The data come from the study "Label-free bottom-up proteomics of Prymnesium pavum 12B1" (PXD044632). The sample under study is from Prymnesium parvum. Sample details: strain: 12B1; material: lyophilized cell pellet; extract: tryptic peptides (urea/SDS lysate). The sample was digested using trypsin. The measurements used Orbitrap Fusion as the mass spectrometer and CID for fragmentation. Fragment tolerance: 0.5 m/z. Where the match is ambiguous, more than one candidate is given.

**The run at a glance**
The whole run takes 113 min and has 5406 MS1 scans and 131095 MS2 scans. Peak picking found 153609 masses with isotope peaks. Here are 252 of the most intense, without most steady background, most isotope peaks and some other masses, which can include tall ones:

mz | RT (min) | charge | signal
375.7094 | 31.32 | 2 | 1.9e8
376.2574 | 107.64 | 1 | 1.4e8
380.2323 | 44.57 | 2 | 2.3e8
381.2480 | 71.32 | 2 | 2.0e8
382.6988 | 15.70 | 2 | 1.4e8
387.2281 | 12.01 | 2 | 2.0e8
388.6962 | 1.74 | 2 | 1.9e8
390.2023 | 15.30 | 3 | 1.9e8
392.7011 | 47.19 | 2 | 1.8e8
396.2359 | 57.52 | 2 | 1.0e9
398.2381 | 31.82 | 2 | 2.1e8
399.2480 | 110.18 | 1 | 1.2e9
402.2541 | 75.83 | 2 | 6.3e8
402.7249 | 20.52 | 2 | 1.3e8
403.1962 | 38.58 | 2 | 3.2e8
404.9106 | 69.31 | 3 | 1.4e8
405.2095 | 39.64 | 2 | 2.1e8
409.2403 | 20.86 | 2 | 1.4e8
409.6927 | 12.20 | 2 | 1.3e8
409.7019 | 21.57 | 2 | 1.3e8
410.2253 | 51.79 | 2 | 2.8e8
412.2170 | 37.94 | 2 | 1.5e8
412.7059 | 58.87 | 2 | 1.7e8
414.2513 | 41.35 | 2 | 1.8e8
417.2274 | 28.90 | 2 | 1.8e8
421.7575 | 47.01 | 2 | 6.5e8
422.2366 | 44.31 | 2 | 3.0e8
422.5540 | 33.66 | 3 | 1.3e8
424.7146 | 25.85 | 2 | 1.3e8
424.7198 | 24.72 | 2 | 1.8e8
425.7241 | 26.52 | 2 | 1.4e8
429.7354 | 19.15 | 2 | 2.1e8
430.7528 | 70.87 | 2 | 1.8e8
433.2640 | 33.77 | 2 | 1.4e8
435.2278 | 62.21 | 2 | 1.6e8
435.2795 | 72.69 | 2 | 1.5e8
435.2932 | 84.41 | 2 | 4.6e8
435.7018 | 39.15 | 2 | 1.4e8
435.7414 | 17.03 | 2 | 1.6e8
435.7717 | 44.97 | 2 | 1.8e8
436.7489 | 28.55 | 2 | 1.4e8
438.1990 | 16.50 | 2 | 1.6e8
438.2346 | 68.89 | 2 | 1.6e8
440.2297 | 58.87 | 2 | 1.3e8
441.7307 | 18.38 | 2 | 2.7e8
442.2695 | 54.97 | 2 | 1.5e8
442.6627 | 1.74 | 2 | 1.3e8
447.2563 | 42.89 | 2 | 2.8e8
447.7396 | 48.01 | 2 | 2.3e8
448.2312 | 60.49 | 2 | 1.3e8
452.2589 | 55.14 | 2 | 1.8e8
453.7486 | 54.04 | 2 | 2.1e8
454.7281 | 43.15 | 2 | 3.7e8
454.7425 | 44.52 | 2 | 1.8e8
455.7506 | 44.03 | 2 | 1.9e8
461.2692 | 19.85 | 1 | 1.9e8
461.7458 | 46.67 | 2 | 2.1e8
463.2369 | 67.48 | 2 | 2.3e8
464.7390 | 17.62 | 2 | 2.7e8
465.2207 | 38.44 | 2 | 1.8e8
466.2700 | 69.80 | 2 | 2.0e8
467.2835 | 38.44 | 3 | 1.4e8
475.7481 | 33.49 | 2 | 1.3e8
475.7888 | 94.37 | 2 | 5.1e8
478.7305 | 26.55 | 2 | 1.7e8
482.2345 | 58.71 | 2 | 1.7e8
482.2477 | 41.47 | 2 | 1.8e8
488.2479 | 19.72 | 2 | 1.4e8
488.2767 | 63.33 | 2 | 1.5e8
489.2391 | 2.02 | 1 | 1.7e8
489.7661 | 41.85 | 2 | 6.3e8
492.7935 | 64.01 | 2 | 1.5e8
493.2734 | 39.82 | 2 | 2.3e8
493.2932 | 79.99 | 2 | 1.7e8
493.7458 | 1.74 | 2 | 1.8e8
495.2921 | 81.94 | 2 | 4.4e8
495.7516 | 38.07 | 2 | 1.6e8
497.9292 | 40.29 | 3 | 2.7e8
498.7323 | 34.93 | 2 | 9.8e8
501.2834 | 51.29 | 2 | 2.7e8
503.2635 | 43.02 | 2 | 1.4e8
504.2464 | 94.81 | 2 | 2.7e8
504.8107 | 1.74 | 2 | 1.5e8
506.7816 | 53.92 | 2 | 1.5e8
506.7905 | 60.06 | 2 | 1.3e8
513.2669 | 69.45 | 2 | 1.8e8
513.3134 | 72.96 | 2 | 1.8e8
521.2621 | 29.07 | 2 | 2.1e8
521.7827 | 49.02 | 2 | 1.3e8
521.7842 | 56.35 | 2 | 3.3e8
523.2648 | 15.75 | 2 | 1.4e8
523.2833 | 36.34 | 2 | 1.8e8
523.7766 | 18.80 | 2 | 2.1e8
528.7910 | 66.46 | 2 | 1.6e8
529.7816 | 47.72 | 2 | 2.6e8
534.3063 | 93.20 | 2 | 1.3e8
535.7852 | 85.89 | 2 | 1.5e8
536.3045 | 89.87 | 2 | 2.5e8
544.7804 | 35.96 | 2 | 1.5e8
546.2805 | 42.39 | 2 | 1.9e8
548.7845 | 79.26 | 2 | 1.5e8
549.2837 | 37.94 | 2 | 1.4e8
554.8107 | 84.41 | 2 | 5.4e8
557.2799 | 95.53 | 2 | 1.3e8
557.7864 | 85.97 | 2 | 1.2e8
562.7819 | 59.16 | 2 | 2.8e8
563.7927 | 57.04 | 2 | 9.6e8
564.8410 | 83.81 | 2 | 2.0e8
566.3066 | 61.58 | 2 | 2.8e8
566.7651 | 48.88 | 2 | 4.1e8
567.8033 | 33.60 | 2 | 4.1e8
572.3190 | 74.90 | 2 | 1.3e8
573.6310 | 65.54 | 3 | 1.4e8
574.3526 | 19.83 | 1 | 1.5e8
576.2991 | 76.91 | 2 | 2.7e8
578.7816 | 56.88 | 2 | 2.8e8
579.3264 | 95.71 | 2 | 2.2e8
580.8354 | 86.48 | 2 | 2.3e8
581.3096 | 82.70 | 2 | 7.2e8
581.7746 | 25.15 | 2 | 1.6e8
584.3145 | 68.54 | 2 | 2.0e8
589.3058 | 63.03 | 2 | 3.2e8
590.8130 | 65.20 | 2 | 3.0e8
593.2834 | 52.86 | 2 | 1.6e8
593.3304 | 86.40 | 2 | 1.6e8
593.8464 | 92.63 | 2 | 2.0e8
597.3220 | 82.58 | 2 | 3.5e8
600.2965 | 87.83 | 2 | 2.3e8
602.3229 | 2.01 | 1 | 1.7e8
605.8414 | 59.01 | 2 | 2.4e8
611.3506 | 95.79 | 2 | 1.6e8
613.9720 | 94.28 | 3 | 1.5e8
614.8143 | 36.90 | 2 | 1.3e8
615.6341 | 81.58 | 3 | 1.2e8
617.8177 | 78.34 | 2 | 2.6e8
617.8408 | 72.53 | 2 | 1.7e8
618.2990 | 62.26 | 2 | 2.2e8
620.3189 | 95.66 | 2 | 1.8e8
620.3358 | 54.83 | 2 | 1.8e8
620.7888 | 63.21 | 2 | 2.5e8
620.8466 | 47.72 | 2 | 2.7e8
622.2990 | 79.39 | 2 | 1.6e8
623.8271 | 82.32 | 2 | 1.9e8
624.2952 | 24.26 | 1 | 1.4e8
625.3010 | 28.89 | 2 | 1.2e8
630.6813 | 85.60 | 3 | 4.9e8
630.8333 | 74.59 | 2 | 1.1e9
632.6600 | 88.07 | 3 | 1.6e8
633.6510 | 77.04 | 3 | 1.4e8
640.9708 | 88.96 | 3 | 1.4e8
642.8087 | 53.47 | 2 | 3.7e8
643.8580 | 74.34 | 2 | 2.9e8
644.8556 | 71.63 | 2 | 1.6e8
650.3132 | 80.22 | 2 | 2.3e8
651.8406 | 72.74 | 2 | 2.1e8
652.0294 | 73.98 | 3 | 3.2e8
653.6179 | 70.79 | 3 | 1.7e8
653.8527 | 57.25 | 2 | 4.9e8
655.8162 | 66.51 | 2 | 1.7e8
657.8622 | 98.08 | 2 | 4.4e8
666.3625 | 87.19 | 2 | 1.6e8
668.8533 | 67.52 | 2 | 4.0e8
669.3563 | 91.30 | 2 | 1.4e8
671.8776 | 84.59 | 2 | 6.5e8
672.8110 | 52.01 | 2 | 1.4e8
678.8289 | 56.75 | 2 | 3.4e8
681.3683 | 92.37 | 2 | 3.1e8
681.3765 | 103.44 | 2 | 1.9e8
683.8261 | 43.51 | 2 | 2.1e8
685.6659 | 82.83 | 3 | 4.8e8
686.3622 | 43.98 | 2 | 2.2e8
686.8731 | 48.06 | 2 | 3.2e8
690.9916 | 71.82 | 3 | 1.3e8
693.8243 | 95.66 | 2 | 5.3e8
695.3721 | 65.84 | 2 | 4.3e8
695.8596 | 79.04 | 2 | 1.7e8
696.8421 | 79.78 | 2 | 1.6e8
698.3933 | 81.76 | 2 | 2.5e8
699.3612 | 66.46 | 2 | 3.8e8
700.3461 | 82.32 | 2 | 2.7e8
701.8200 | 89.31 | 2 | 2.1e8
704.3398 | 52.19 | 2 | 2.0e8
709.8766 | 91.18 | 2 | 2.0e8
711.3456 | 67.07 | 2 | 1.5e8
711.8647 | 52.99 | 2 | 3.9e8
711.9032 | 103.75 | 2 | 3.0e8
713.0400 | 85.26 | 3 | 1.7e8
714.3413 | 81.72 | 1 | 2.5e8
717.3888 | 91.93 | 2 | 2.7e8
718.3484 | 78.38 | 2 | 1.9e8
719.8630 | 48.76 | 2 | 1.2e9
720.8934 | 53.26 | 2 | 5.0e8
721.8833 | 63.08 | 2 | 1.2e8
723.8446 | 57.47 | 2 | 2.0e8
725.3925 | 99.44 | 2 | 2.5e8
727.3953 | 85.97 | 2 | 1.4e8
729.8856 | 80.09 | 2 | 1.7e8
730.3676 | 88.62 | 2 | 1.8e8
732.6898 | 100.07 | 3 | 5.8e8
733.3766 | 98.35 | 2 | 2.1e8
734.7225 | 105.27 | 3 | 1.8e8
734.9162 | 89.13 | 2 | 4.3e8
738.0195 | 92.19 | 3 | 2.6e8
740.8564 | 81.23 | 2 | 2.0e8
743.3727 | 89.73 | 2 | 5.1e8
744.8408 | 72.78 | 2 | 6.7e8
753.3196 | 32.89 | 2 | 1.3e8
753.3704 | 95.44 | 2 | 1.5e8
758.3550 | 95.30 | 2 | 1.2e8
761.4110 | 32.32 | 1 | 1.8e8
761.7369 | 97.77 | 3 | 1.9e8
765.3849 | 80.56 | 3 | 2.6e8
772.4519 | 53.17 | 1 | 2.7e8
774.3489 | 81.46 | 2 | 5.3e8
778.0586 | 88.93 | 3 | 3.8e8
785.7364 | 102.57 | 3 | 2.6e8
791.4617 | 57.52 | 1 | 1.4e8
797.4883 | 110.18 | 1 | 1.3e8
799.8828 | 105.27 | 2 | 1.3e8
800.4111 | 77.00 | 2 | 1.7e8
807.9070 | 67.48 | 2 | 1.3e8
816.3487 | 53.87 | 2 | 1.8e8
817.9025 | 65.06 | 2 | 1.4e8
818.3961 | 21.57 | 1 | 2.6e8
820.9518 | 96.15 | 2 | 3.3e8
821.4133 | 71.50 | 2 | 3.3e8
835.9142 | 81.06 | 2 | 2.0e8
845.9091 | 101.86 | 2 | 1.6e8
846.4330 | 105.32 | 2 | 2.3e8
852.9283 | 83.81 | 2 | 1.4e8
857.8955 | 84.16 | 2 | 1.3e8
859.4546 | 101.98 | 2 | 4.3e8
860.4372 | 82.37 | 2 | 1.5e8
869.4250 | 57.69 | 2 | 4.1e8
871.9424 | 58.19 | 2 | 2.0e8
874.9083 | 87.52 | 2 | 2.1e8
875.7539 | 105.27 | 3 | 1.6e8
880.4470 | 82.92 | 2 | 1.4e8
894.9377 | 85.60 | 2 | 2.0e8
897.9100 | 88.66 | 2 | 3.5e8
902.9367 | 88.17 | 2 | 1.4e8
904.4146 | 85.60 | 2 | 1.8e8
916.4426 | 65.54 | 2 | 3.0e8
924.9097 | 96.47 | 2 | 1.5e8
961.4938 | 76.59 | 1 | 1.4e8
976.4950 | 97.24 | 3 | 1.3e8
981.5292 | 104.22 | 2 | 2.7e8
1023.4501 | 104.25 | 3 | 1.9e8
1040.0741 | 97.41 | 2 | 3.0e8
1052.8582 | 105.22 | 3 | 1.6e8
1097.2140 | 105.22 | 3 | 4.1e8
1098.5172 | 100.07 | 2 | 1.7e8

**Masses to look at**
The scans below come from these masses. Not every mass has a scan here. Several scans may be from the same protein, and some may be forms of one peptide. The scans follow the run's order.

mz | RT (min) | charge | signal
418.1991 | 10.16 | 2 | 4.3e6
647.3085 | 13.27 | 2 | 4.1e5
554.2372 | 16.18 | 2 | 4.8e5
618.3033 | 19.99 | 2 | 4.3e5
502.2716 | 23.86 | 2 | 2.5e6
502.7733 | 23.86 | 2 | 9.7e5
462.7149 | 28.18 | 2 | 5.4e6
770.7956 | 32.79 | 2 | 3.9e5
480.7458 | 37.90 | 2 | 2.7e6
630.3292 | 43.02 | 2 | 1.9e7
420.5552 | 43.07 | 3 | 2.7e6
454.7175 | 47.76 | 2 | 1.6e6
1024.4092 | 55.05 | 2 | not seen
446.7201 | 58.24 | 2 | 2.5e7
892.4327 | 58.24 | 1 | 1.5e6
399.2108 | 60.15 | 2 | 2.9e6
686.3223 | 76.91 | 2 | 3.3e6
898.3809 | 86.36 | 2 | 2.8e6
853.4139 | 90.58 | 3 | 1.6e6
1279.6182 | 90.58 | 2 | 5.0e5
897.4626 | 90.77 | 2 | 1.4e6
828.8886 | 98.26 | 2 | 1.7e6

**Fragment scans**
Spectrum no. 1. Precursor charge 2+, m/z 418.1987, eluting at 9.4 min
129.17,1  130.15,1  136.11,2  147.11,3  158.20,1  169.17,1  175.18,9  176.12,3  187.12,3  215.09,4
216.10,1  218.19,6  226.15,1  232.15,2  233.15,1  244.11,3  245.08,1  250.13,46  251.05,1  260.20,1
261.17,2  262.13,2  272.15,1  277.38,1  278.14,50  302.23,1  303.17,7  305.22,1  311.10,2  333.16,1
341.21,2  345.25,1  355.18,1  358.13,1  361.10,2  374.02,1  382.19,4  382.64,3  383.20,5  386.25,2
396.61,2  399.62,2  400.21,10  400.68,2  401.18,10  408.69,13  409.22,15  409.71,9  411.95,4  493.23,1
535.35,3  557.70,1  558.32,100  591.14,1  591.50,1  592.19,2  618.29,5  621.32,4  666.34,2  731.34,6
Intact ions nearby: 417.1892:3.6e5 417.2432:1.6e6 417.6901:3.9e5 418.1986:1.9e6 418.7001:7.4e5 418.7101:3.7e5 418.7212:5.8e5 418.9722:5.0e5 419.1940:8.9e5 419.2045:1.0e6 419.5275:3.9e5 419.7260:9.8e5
Annotation: 147.11 = y1 +K | 218.19 = y2 +A | 558.32 = y5 +PQD | 278.14 = b2 +NY | 618.29 = b5 +PQD | 250.13 = a2 | 409.22 = precursor-H2O++
Potential peptides:
#1 NYPQDAK 75%

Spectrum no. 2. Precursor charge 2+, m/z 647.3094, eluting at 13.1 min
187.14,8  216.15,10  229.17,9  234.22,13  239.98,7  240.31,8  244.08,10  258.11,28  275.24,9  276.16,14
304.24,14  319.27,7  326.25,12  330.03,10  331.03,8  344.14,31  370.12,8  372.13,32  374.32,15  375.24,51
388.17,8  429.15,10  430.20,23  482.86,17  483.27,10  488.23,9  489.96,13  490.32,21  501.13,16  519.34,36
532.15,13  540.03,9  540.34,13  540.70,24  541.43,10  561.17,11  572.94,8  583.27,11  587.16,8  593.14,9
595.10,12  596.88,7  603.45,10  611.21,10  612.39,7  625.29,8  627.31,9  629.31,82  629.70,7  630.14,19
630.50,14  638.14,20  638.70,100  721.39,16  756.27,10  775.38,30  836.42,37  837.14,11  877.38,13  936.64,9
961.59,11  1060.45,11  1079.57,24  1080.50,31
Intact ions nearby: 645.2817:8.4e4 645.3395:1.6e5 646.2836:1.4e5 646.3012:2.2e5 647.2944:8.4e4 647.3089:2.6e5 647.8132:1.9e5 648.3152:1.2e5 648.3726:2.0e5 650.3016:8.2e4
Annotation: 234.22 = y2 +SK | 519.34 = y5 +GEV | 721.39 = y7 +SD | 836.42 = y8 +D | 482.86 = y9++ +K | 1079.57 = y10 +D | 540.34 = y10++ | 596.88 = y11++ +L | 775.38 = b7 | 388.17 = b7++ | 961.59 = b9 +GE | 1060.45 = b10 +V | 216.15 = y2-H2O | 187.14 = a2 | 638.70 = precursor-H2O++
Potential peptides:
#1 TLDKDSDGEVSK 99%

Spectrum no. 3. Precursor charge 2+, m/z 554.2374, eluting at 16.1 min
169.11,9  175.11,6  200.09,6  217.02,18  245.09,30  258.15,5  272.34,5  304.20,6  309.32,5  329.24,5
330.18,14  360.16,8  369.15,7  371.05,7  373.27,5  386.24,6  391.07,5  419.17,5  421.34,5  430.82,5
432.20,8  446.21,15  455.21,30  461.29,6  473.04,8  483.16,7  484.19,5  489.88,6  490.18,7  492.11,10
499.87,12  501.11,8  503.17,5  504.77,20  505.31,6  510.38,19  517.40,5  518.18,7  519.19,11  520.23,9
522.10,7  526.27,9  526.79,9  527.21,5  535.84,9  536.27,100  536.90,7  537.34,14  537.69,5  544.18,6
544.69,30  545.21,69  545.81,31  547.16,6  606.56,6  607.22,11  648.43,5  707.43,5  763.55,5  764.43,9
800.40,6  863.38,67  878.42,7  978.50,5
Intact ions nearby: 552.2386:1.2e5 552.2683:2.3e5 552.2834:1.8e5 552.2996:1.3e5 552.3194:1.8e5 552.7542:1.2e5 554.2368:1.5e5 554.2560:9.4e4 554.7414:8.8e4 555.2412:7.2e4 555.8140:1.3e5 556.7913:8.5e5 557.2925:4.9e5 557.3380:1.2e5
Annotation: 175.11 = y1 +R | 304.20 = y2 +E | 432.20 = y3 +Q | 547.16 = y4 +D | 863.38 = y7 +DSN | 245.09 = b2 +IM | 360.16 = b3 +D | 544.18 = b5-NH3 | 217.02 = a2 | 419.17 = a4 | 545.21 = precursor-H2O++
Potential peptides:
#1 IMDSNDQER 99%

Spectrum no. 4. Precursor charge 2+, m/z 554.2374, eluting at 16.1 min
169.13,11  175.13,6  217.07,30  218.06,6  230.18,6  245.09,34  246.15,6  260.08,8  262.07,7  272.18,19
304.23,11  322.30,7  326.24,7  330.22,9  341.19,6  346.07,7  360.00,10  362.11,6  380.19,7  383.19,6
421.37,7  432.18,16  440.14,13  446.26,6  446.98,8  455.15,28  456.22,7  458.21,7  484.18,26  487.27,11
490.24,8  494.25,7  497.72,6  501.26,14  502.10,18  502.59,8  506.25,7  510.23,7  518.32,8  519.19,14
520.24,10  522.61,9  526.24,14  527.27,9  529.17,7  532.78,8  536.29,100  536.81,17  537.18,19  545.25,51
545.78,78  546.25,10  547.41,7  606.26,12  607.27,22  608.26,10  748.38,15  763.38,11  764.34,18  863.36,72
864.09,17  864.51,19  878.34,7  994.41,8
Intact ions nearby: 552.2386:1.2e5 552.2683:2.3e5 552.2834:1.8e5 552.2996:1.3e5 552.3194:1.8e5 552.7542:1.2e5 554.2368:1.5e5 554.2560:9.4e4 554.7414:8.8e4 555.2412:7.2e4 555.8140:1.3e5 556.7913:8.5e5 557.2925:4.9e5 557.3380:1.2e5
The same precursor as scan 3 and at about the same time. The peaks in common include scan 3's b2, b3, y1, y2, y3 and y7.
Annotation: 175.13 = y1 +R | 304.23 = y2 +E | 432.18 = y3 +Q | 748.38 = y6 +SND | 863.36 = y7 +D | 994.41 = y8 +M | 497.72 = y8++ | 245.09 = b2 +IM | 360.00 = b3 +D | 529.17 = y4-H2O | 217.07 = a2 | 545.25 = precursor-H2O++
Potential peptides:
#1 IMDSNDQER 99%

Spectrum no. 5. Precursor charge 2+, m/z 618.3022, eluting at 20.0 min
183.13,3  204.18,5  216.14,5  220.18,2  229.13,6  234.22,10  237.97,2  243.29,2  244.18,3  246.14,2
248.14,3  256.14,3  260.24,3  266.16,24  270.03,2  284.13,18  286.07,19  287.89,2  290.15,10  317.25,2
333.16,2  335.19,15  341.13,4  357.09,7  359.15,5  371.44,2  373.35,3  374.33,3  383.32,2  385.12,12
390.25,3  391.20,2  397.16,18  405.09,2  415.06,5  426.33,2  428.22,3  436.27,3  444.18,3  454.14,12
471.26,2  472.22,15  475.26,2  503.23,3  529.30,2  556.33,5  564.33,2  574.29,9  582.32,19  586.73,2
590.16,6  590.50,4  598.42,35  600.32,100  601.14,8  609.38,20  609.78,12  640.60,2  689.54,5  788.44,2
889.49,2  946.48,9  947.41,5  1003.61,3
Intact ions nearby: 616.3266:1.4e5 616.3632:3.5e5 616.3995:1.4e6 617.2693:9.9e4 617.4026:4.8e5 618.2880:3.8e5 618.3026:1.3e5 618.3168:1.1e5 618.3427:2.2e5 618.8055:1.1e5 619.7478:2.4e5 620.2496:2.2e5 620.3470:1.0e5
Annotation: 290.15 = y2 +DR | 405.09 = y3 +D | 590.16 = y5 +GK | 689.54 = y6 +V | 1003.61 = y9 +NTV | 946.48 = b9 | 529.30 = b5-H2O | 609.38 = precursor-H2O++ | 947.41 = b9 isotope
Potential peptides:
#1 TMNTVVGKDDR 90%

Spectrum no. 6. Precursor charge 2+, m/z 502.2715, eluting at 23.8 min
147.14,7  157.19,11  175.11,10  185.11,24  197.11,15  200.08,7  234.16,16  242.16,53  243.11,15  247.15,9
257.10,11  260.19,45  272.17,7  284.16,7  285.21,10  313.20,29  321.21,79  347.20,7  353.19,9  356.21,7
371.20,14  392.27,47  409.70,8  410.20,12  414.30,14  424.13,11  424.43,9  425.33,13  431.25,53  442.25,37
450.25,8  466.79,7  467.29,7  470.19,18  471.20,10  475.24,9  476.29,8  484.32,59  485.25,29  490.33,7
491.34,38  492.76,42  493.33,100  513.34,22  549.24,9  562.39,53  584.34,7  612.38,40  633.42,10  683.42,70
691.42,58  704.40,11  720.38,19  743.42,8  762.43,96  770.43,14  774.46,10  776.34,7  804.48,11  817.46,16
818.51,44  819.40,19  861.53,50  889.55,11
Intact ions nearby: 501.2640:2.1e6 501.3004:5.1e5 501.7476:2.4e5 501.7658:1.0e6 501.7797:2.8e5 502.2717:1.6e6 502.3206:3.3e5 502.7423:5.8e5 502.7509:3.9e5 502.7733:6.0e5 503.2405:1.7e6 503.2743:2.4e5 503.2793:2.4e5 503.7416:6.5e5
Annotation: 147.14 = y1 +K | 234.16 = y2 +S | 321.21 = y3 +S | 392.27 = y4 +A | 491.34 = y5 +V | 562.39 = y6 +A | 691.42 = y7 +E | 762.43 = y8 +A | 861.53 = y9 +V | 431.25 = y9++ | 466.79 = y10++ +A | 242.16 = b3 +AAV | 313.20 = b4 +A | 442.25 = b5 +E | 513.34 = b6 +A | 612.38 = b7 +V | 683.42 = b8 +A | 770.43 = b9 +S | 285.21 = a4 | 414.30 = a5 | 584.34 = a7 | 493.33 = precursor-H2O++
Potential peptides:
#1 AAVAEAVASSK 99%

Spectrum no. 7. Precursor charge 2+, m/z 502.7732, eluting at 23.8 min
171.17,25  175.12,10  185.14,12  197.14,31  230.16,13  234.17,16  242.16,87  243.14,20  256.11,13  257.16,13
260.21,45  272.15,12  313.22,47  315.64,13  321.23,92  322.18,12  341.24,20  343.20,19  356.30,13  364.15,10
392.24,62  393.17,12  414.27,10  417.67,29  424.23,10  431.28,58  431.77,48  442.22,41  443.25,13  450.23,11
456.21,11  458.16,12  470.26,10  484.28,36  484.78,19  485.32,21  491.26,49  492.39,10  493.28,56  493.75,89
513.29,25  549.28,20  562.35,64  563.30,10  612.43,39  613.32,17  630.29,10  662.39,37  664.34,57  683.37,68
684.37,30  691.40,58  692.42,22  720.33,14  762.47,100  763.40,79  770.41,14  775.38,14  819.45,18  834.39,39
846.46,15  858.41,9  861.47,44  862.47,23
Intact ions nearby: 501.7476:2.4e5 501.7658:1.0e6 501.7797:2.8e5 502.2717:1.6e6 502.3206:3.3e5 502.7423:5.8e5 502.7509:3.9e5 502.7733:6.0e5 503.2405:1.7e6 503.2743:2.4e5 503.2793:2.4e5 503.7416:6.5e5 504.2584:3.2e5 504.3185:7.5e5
Annotation: 234.17 = y2 +SK | 321.23 = y3 +S | 392.24 = y4 +A | 491.26 = y5 +V | 562.35 = y6 +A | 691.40 = y7 +E | 762.47 = y8 +A | 861.47 = y9 +V | 431.28 = y9++ | 242.16 = b3 +AAV | 313.22 = b4 +A | 442.22 = b5 +E | 513.29 = b6 +A | 612.43 = b7 +V | 683.37 = b8 +A | 770.41 = b9 +S | 424.23 = b5-H2O | 414.27 = a5 | 493.28 = precursor-H2O++ | 393.17 = y4 isotope | 443.25 = b5 isotope | 492.39 = y5 isotope | 563.30 = y6 isotope | 613.32 = b7 isotope | 684.37 = b8 isotope | 692.42 = y7 isotope | 862.47 = y9 isotope
Potential peptides:
#1 AAVAEAVASSK isolated at M+1 99%

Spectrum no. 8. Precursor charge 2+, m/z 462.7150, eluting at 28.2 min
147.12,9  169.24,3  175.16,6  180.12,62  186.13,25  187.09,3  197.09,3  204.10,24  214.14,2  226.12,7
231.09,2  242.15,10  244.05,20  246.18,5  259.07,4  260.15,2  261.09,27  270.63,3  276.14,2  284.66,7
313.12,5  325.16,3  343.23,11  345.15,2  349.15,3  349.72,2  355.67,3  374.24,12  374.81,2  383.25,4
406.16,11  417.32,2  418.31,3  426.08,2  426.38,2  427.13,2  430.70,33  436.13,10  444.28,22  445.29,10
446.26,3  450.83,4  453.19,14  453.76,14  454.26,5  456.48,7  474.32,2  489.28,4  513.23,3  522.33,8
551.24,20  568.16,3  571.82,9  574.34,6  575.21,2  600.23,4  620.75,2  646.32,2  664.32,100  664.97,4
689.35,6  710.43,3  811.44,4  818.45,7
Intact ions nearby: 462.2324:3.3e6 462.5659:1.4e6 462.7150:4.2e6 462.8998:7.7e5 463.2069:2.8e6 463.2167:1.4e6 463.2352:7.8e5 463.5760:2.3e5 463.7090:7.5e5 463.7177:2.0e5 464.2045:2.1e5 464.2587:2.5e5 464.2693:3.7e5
Annotation: 175.16 = y1 +R | 436.13 = y3 +NM(ox) | 551.24 = y4 +D | 276.14 = y4++ | 664.32 = y5 +L | 811.44 = y6 +M(ox) | 406.16 = y6++ | 261.09 = b2 +LM(ox) | 374.24 = b3 +L | 489.28 = b4 +D | 646.32 = y5-H2O | 453.76 = precursor-H2O++
Potential peptides:
#1 LM(ox)LDNM(ox)R 99%

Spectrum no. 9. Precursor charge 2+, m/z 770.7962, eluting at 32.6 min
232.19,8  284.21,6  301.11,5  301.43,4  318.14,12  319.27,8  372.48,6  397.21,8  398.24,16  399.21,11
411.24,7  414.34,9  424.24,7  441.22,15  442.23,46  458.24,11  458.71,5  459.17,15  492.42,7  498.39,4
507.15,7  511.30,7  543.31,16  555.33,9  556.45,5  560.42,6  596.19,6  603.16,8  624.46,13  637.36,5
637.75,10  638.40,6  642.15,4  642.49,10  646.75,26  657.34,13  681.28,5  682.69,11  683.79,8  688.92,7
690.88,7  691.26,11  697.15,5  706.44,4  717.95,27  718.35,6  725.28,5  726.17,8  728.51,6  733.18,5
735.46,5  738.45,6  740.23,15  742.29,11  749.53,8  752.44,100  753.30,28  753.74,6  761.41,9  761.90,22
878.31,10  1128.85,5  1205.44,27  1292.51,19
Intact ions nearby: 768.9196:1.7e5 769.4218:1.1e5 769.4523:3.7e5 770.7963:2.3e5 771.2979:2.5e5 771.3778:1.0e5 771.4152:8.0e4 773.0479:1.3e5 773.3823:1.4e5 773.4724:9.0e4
Annotation: 749.53 = y7 | 878.31 = y8 +E | 1205.44 = y11 +PDD | 1292.51 = y12 +S | 646.75 = y12++ | 637.75 = y12-H2O++ | 318.14 = b3-H2O | 761.90 = precursor-H2O++
Potential peptides:
#1 FTSPDDEGEDGDEK 90%

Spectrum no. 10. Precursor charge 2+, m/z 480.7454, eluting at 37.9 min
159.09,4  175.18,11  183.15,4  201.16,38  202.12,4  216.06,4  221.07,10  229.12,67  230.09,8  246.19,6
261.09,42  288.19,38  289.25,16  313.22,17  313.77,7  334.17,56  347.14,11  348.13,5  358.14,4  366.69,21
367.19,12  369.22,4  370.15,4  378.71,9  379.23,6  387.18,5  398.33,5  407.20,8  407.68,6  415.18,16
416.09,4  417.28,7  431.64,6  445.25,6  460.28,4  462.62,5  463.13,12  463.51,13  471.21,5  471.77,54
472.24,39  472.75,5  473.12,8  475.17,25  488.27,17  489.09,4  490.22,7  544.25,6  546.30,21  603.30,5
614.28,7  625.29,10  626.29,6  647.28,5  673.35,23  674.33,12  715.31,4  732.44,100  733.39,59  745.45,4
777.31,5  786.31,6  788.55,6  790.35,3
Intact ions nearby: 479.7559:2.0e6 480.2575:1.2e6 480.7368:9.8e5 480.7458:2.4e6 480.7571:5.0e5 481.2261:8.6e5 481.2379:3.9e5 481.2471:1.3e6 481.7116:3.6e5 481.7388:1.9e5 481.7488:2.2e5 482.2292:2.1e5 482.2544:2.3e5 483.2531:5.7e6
Annotation: 175.18 = y1 +R | 246.19 = y2 +A | 347.14 = y3 +T | 475.17 = y4 +Q | 546.30 = y5 +A | 732.44 = y6 +W | 366.69 = y6++ | 229.12 = b2 +VE | 415.18 = b3 +W | 614.28 = b5 +AQ | 786.31 = b7 +TA | 201.16 = a2 | 387.18 = a3 | 471.77 = precursor-H2O++ | 159.09 = imm W | 416.09 = b3 isotope | 733.39 = y6 isotope
Potential peptides:
#1 VEWAQTAR 99%

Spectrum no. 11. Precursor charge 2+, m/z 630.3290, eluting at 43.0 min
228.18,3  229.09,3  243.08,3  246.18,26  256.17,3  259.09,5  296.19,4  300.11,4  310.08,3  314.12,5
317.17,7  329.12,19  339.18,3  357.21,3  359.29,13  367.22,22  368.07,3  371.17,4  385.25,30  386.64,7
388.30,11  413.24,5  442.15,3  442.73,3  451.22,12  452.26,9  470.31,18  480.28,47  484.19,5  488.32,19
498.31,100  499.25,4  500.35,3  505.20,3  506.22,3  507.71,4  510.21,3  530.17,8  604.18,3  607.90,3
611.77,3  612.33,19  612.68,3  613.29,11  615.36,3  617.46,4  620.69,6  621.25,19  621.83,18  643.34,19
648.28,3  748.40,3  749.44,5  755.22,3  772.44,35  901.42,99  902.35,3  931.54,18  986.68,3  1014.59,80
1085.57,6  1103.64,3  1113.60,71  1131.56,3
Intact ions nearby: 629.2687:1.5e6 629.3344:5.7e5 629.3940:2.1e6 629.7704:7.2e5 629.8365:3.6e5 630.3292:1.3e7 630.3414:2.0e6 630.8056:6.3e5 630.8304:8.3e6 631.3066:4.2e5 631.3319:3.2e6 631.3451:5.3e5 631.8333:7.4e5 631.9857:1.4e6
Annotation: 246.18 = y2 +VK | 359.29 = y3 +I | 488.32 = y4 +E | 617.46 = y5 +E | 931.54 = y8 +SNI | 1103.64 = y10 +GD | 329.12 = b3 +RGD | 530.17 = b5 +SN | 643.34 = b6 +I | 772.44 = b7 +E | 901.42 = b8 +E | 451.22 = b8++ | 1014.59 = b9 +I | 1113.60 = b10 +V | 228.18 = y2-H2O | 470.31 = y4-H2O | 388.30 = a4 | 615.36 = a6 | 621.25 = precursor-H2O++ | 902.35 = b8 isotope
Potential peptides:
#1 RGDSNIEEIVK 99%

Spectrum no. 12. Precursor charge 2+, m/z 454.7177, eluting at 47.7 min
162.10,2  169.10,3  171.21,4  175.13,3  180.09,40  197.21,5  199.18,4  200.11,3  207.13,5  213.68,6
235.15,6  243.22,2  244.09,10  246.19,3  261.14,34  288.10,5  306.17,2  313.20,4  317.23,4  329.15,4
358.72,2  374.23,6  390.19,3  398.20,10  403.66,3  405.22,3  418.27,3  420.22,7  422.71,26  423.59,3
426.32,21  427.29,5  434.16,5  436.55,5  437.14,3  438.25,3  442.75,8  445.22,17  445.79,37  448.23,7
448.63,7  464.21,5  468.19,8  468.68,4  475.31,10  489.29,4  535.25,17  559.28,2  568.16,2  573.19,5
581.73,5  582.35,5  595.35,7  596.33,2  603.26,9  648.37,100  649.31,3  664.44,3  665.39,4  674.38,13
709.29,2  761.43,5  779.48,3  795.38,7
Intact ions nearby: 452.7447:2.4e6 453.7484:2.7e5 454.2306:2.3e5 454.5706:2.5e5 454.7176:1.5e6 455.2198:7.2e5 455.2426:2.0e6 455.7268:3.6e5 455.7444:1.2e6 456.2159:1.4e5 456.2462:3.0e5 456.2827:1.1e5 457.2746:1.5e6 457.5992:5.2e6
Relative to scan 8, the neutral mass is about 15.99 Da lighter. Recurring here: that scan's b2, b3, b4 and y1. Moved by the same mass, divided by the ion's charge: scan 8's y3 to 420.22, y4 to 535.25, y5 to 648.37, y6 to 795.38, y6++ to 398.20.
Annotation: 175.13 = y1 +R | 306.17 = y2 +M | 420.22 = y3 +N | 535.25 = y4 +D | 648.37 = y5 +L | 795.38 = y6 +M(ox) | 398.20 = y6++ | 261.14 = b2 +LM(ox) | 374.23 = b3 +L | 489.29 = b4 +D | 603.26 = b5 +N | 243.22 = b2-H2O | 244.09 = b2-NH3 | 445.79 = precursor-H2O++ | 649.31 = y5 isotope
Potential peptides:
#1 LM(ox)LDNMR 99%

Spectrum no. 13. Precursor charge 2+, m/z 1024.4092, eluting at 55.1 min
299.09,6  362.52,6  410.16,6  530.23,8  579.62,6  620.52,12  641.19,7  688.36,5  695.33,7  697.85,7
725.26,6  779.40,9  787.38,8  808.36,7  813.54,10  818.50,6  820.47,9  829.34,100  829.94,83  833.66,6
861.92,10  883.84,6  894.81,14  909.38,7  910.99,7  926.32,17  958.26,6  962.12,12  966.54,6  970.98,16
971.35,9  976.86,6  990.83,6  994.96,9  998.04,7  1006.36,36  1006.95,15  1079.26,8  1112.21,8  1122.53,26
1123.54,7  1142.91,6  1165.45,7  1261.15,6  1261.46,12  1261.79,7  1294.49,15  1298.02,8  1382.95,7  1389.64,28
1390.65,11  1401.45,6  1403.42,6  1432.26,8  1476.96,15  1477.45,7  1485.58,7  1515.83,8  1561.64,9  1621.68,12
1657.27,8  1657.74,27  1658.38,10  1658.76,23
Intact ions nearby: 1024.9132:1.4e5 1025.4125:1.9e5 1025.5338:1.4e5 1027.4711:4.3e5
Annotation: 530.23 = y4 | 1657.74 = y14 | 829.34 = y14++ | 894.81 = y15++ +M | 1389.64 = b13 | 641.19 = y5-H2O | 820.47 = y14-H2O++ | 1261.46 = y10 or b12 | 1390.65 = b13 isotope
Potential peptides:
#1 AGMMPPSDSEEEQEEEPR 90%

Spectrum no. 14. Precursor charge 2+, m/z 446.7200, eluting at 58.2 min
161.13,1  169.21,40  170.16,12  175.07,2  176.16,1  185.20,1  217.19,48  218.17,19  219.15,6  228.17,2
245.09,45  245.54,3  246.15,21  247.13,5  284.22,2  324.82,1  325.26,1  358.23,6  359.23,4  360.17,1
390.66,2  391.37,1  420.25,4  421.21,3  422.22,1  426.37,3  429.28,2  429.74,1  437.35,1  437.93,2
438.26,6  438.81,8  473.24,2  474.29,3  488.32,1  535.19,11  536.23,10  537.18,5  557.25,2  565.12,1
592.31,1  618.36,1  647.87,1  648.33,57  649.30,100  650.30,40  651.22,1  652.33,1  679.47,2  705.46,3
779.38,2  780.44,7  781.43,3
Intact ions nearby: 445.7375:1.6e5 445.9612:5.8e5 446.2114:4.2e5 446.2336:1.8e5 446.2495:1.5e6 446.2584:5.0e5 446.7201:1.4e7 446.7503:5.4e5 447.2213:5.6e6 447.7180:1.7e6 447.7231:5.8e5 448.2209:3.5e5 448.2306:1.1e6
Relative to scan 12, this peptide measures about 16.00 Da lighter. Shared peaks include that scan's y3, y4 and y5. Shifted by that mass: that scan's b2 to 245.09, b3 to 358.23.
Annotation: 420.25 = y3 +NMR | 535.19 = y4 +D | 648.33 = y5 +L | 245.09 = b2 +LM | 358.23 = b3 +L | 217.19 = a2
Potential peptides:
#1 LMLDNMR 98%

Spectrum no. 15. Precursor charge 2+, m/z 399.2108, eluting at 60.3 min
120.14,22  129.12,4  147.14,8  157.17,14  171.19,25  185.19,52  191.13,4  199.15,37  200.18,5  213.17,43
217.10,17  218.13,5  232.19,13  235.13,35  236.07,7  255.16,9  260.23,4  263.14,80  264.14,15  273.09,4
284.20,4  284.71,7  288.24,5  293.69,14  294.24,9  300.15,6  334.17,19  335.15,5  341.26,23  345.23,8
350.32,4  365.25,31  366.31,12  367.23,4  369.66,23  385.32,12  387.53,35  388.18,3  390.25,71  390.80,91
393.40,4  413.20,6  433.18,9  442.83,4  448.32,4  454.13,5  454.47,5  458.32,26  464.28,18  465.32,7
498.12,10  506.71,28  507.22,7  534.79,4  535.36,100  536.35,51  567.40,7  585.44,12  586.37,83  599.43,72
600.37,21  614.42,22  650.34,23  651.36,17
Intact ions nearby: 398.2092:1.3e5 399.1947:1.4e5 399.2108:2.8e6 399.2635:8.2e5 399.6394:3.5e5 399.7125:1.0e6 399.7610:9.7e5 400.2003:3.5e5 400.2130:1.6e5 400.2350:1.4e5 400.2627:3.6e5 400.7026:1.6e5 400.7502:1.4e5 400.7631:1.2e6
Annotation: 147.14 = y1 +K | 294.24 = y2 +F | 365.25 = y3 +A | 464.28 = y4 +V | 535.36 = y5 +A | 650.34 = y6 +D | 263.14 = b2 +FD | 334.17 = b3 +A | 433.18 = b4 +V | 129.12 = y1-H2O | 235.13 = a2 | 390.25 = precursor-H2O++ | 465.32 = y4 isotope
Potential peptides:
#1 FDAVAFK 99%

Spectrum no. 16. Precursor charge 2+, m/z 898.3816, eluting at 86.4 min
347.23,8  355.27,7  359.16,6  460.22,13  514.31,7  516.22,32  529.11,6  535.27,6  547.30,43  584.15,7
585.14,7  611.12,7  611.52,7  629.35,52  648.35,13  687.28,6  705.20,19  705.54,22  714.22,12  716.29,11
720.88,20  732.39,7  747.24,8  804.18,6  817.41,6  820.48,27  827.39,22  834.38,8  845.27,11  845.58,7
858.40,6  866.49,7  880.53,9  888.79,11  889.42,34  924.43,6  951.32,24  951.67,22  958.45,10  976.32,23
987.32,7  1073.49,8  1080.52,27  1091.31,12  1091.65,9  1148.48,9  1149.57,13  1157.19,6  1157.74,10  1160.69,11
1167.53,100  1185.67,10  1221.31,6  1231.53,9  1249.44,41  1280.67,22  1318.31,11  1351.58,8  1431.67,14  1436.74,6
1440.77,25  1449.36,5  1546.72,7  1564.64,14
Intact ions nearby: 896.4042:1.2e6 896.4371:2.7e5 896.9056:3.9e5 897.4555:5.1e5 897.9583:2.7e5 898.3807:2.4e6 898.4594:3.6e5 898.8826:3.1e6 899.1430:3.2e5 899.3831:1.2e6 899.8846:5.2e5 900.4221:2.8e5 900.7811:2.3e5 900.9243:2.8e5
Annotation: 347.23 = y3 +DGR | 460.22 = y4 +L | 547.30 = y5 +S | 648.35 = y6 +T | 705.54 = y7 +G | 820.48 = y8 +D | 951.32 = y9 +M | 1080.52 = y10 +E | 1167.53 = y11 +S | 1280.67 = y12 +I | 1351.58 = y13 +A | 516.22 = b5 | 629.35 = b6 +I | 716.29 = b7 +S | 845.27 = b8 +E | 976.32 = b9 +M | 1091.31 = b10 +D | 1148.48 = b11 +G | 1249.44 = b12 +T | 1564.64 = b15 +SLD | 687.28 = y7-H2O | 1149.57 = y11-H2O | 611.12 = b6-H2O | 827.39 = b8-H2O | 958.45 = b9-H2O | 1073.49 = b10-H2O | 1231.53 = b12-H2O | 1431.67 = b14-H2O | 1546.72 = b15-H2O | 817.41 = a8 | 889.42 = precursor-H2O++
Potential peptides:
#1 DAEEAISEMDGTSLDGR 99%

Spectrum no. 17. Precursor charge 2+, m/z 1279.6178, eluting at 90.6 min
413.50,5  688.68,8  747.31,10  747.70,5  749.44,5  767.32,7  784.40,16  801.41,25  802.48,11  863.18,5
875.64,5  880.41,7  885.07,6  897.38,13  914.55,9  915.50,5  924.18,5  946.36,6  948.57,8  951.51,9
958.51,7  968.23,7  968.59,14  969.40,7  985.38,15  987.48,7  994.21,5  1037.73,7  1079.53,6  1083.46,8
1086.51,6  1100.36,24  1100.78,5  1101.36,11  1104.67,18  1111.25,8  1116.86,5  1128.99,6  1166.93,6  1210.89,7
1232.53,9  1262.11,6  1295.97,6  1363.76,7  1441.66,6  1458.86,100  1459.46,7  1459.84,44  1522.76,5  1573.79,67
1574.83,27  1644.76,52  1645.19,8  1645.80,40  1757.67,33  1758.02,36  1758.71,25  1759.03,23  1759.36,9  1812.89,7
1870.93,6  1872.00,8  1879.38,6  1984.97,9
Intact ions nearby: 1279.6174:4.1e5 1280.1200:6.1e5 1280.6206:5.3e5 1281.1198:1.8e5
Annotation: 747.31 = y7 | 875.64 = y8 +Q | 1104.67 = y10 +TQ | 1232.53 = y11 +Q | 1458.86 = y13 +PE | 1573.79 = y14 +D | 1644.76 = y15 +A | 1758.02 = y16 +I | 1870.93 = y17 +I | 1984.97 = y18 +N | 801.41 = b7 | 914.55 = b8 +I | 985.38 = b9 +A | 1100.36 = b10 +D | 1086.51 = y10-H2O | 1441.66 = y13-NH3 | 784.40 = b7-NH3 | 897.38 = b8-NH3 | 968.59 = b9-NH3 | 1083.46 = b10-NH3 | 802.48 = b7 isotope | 915.50 = b8 isotope | 969.40 = b9-NH3 isotope | 1574.83 = y14 isotope | 1872.00 = y17 isotope
Potential peptides:
#1 NLC(cam)DANIIADPEQTQQTGDTLIK 99%

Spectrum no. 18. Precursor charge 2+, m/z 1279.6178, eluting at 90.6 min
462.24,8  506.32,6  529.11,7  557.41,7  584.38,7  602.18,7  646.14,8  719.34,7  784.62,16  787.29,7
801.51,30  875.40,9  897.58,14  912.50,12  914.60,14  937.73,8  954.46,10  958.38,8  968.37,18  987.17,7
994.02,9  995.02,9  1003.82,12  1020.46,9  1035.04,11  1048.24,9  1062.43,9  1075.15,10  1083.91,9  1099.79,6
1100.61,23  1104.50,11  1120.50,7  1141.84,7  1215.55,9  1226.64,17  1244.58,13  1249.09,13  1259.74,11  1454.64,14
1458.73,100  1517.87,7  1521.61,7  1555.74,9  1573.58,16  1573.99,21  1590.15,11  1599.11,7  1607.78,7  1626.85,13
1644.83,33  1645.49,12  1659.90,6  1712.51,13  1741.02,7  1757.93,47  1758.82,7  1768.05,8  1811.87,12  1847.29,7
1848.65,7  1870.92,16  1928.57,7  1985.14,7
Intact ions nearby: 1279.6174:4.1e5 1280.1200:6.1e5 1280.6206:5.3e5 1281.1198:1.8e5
The same precursor as scan 17 and at about the same time. The peaks in common include that scan's y8, y10, y13, y14, y15, y16, y17 and y18.
Annotation: 875.40 = y8 | 1003.82 = y9 +Q | 1104.50 = y10 +T | 1458.73 = y13 +PEQ | 1573.99 = y14 +D | 787.29 = y14++ | 1644.83 = y15 +A | 1757.93 = y16 +I | 1870.92 = y17 +I | 1985.14 = y18 +N | 801.51 = b7 | 914.60 = b8 +I | 1100.61 = b10 +AD | 1454.64 = b13 +PEQ | 1555.74 = b14 +T | 1811.87 = b16 +QQ | 1215.55 = y11-NH3 | 1626.85 = y15-H2O | 1741.02 = y16-NH3 | 557.41 = b5-NH3 | 897.58 = b8-NH3 | 968.37 = b9-NH3 | 1758.82 = y16 isotope
Potential peptides:
#1 NLC(cam)DANIIADPEQTQQTGDTLIK 99%

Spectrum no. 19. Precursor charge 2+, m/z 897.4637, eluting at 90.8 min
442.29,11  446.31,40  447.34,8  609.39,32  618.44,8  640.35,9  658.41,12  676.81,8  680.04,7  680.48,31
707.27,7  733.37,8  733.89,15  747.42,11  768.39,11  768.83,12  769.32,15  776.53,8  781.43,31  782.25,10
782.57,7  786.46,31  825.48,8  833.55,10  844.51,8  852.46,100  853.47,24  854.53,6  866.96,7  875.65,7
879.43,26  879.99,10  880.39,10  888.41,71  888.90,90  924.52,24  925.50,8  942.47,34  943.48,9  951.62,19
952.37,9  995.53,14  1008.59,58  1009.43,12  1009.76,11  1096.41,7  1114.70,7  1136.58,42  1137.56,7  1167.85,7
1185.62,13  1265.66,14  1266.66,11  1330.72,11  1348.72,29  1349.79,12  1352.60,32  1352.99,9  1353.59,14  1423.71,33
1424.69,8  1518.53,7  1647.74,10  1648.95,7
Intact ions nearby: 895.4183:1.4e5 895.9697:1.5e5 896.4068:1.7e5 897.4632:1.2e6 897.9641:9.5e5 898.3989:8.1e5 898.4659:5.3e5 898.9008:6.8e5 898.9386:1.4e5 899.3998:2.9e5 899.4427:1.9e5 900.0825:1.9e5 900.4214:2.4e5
Annotation: 446.31 = y4 | 609.39 = y5 +Y | 680.48 = y6 +A | 781.43 = y7 +T | 852.46 = y8 +A | 951.62 = y9 +V | 1008.59 = y10 +G | 1136.58 = y11 +Q | 1265.66 = y12 +E | 1352.60 = y13 +S | 676.81 = y13++ | 1423.71 = y14 +A | 768.83 = y15++ +L | 442.29 = b5 | 658.41 = b7 +SE | 786.46 = b8 +Q | 942.47 = b10 +GV | 1114.70 = b12 +AT | 1185.62 = b13 +A | 1348.72 = b14 +Y | 1647.74 = b17 +GLE | 640.35 = b7-H2O | 768.39 = b8-H2O | 769.32 = b8-NH3 | 924.52 = b10-H2O | 995.53 = b11-H2O | 1330.72 = b14-H2O | 888.90 = precursor-H2O++ | 447.34 = y4 isotope | 782.25 = y7 isotope | 853.47 = y8 isotope | 943.48 = b10 isotope | 1009.43 = y10 isotope | 1137.56 = y11 isotope | 1266.66 = y12 isotope | 1349.79 = b14 isotope | 1424.69 = y14 isotope
Potential peptides:
#1 GSLLASEQGVATAYGLEK 99%

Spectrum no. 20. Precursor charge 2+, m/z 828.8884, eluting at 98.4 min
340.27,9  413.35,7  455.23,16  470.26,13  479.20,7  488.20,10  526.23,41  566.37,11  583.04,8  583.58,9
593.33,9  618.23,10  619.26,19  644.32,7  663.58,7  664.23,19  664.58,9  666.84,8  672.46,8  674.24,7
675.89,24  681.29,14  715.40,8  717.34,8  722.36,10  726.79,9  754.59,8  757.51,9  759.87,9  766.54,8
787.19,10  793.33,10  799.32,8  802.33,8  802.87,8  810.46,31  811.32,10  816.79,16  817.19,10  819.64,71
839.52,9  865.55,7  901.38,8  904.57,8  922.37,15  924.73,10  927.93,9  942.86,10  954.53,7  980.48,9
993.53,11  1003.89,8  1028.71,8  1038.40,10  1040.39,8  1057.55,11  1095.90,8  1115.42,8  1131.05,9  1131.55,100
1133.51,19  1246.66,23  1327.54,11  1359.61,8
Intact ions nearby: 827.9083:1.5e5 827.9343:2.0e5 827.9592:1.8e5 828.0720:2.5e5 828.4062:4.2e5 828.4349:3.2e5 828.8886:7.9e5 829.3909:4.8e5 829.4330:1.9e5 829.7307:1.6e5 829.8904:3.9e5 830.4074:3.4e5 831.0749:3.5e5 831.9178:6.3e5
Annotation: 593.33 = y5 | 664.23 = y6 +A | 1131.55 = y10 | 566.37 = y10++ | 1246.66 = y11 +D | 1359.61 = y12 +L | 793.33 = y14++ +PE | 526.23 = b5 | 993.53 = b9 | 819.64 = precursor-H2O++
Potential peptides:
#1 APELDPEQIAADMEK 90%

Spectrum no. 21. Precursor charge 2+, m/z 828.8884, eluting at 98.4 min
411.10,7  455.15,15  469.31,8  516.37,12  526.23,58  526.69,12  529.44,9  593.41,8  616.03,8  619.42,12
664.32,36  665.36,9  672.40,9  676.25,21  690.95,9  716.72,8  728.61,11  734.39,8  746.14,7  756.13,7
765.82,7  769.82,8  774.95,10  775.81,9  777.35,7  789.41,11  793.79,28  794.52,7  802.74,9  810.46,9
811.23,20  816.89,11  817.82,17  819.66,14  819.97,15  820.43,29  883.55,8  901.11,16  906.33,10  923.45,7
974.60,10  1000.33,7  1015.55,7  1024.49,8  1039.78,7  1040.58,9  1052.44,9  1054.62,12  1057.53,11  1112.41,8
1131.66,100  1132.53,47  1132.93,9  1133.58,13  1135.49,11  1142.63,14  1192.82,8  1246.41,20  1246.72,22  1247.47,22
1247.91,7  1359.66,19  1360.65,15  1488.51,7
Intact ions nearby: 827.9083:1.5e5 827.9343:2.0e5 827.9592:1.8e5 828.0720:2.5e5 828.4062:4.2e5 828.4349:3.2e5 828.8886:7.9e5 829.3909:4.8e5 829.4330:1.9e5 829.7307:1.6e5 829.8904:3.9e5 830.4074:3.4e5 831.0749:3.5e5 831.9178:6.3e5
The same precursor as scan 20 and at about the same time. Shared peaks include that scan's b5, y5, y6, y10, y11 and y12.
Annotation: 593.41 = y5 | 664.32 = y6 +A | 777.35 = y7 +I | 1131.66 = y10 +PEQ | 1246.72 = y11 +D | 1359.66 = y12 +L | 1488.51 = y13 +E | 411.10 = b4 | 526.23 = b5 +D | 1135.49 = b11 | 734.39 = b7-H2O | 819.97 = precursor-H2O++ | 665.36 = y6 isotope | 1132.53 = y10 isotope | 1360.65 = y12 isotope
Potential peptides:
#1 APELDPEQIAADMEK 99%

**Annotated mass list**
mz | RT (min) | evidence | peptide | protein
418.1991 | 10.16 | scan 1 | NYPQDAK (uncertain) | Photosystem II 11 kDa protein (A0AB34JS57), if the peptide is right
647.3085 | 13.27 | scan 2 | TLDKDSDGEVSK | EF-hand domain-containing protein (A0AB34IN96)
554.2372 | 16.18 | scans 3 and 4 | IMDSNDQER | Tr-type G domain-containing protein (A0AB34JUS4)
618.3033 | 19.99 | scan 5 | TMNTVVGKDDR | Tr-type G domain-containing protein (A0AB34JUS4)
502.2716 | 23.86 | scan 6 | AAVAEAVASSK | EF-hand domain-containing protein (A0AB34IN96)
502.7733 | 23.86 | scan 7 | AAVAEAVASSK isolated at M+1 | EF-hand domain-containing protein (A0AB34IN96)
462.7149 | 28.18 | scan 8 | LM(ox)LDNM(ox)R | Photosystem II 11 kDa protein (A0AB34JS57)
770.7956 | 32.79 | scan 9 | FTSPDDEGEDGDEK | Uncharacterized protein (A0AB34K277)
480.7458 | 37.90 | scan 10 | VEWAQTAR | Glucosylceramidase (A0AB34K111)
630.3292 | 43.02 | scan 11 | RGDSNIEEIVK | Photosystem II 11 kDa protein (A0AB34JS57)
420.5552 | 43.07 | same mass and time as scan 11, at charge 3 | RGDSNIEEIVK | Photosystem II 11 kDa protein (A0AB34JS57)
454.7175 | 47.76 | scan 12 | LM(ox)LDNMR | Photosystem II 11 kDa protein (A0AB34JS57)
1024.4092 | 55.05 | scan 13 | AGMMPPSDSEEEQEEEPR | Uncharacterized protein (A0AB34K277)
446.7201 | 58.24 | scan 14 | LMLDNMR | Photosystem II 11 kDa protein (A0AB34JS57)
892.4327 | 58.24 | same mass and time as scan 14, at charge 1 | LMLDNMR | Photosystem II 11 kDa protein (A0AB34JS57)
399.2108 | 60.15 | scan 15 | FDAVAFK | Glucosylceramidase (A0AB34K111)
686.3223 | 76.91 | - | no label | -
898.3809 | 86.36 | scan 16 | DAEEAISEMDGTSLDGR | RRM domain-containing protein (A0AB34J6D3)
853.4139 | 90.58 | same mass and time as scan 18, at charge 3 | NLC(cam)DANIIADPEQTQQTGDTLIK | Glucosylceramidase (A0AB34K111)
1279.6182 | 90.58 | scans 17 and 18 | NLC(cam)DANIIADPEQTQQTGDTLIK | Glucosylceramidase (A0AB34K111)
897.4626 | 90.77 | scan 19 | GSLLASEQGVATAYGLEK | Tr-type G domain-containing protein (A0AB34JUS4)
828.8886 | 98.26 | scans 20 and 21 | APELDPEQIAADMEK | Uncharacterized protein (A0AB34K277)

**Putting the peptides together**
- Scans 2, 6 and 7: 2 peptides of EF-hand domain-containing protein (AB1Y20_010980, A0AB34IN96). These scans cover residues 504-515 and 864-874 of its 888 residues.
- Scans 3, 4, 5 and 19: 3 peptides of Tr-type G domain-containing protein (AB1Y20_019341, A0AB34JUS4). These scans cover residues 112-131 and 566-583 of its 681 residues.
- Scans 8, 11, 12 and 14: 2 peptides of Photosystem II 11 kDa protein (AB1Y20_019571, A0AB34JS57). These scans cover residues 81-87 and 94-104 of its 172 residues. Scan 1 may belong here too.
- Scans 9, 13, 20 and 21: 3 peptides of Uncharacterized protein (AB1Y20_009914, A0AB34K277). These scans cover residues 13-26, 68-85 and 109-123 of its 165 residues.
- Scans 10, 15, 17 and 18: 3 peptides of Glucosylceramidase (AB1Y20_015638, A0AB34K111). These scans cover residues 22-29, 391-413 and 631-637 of its 811 residues.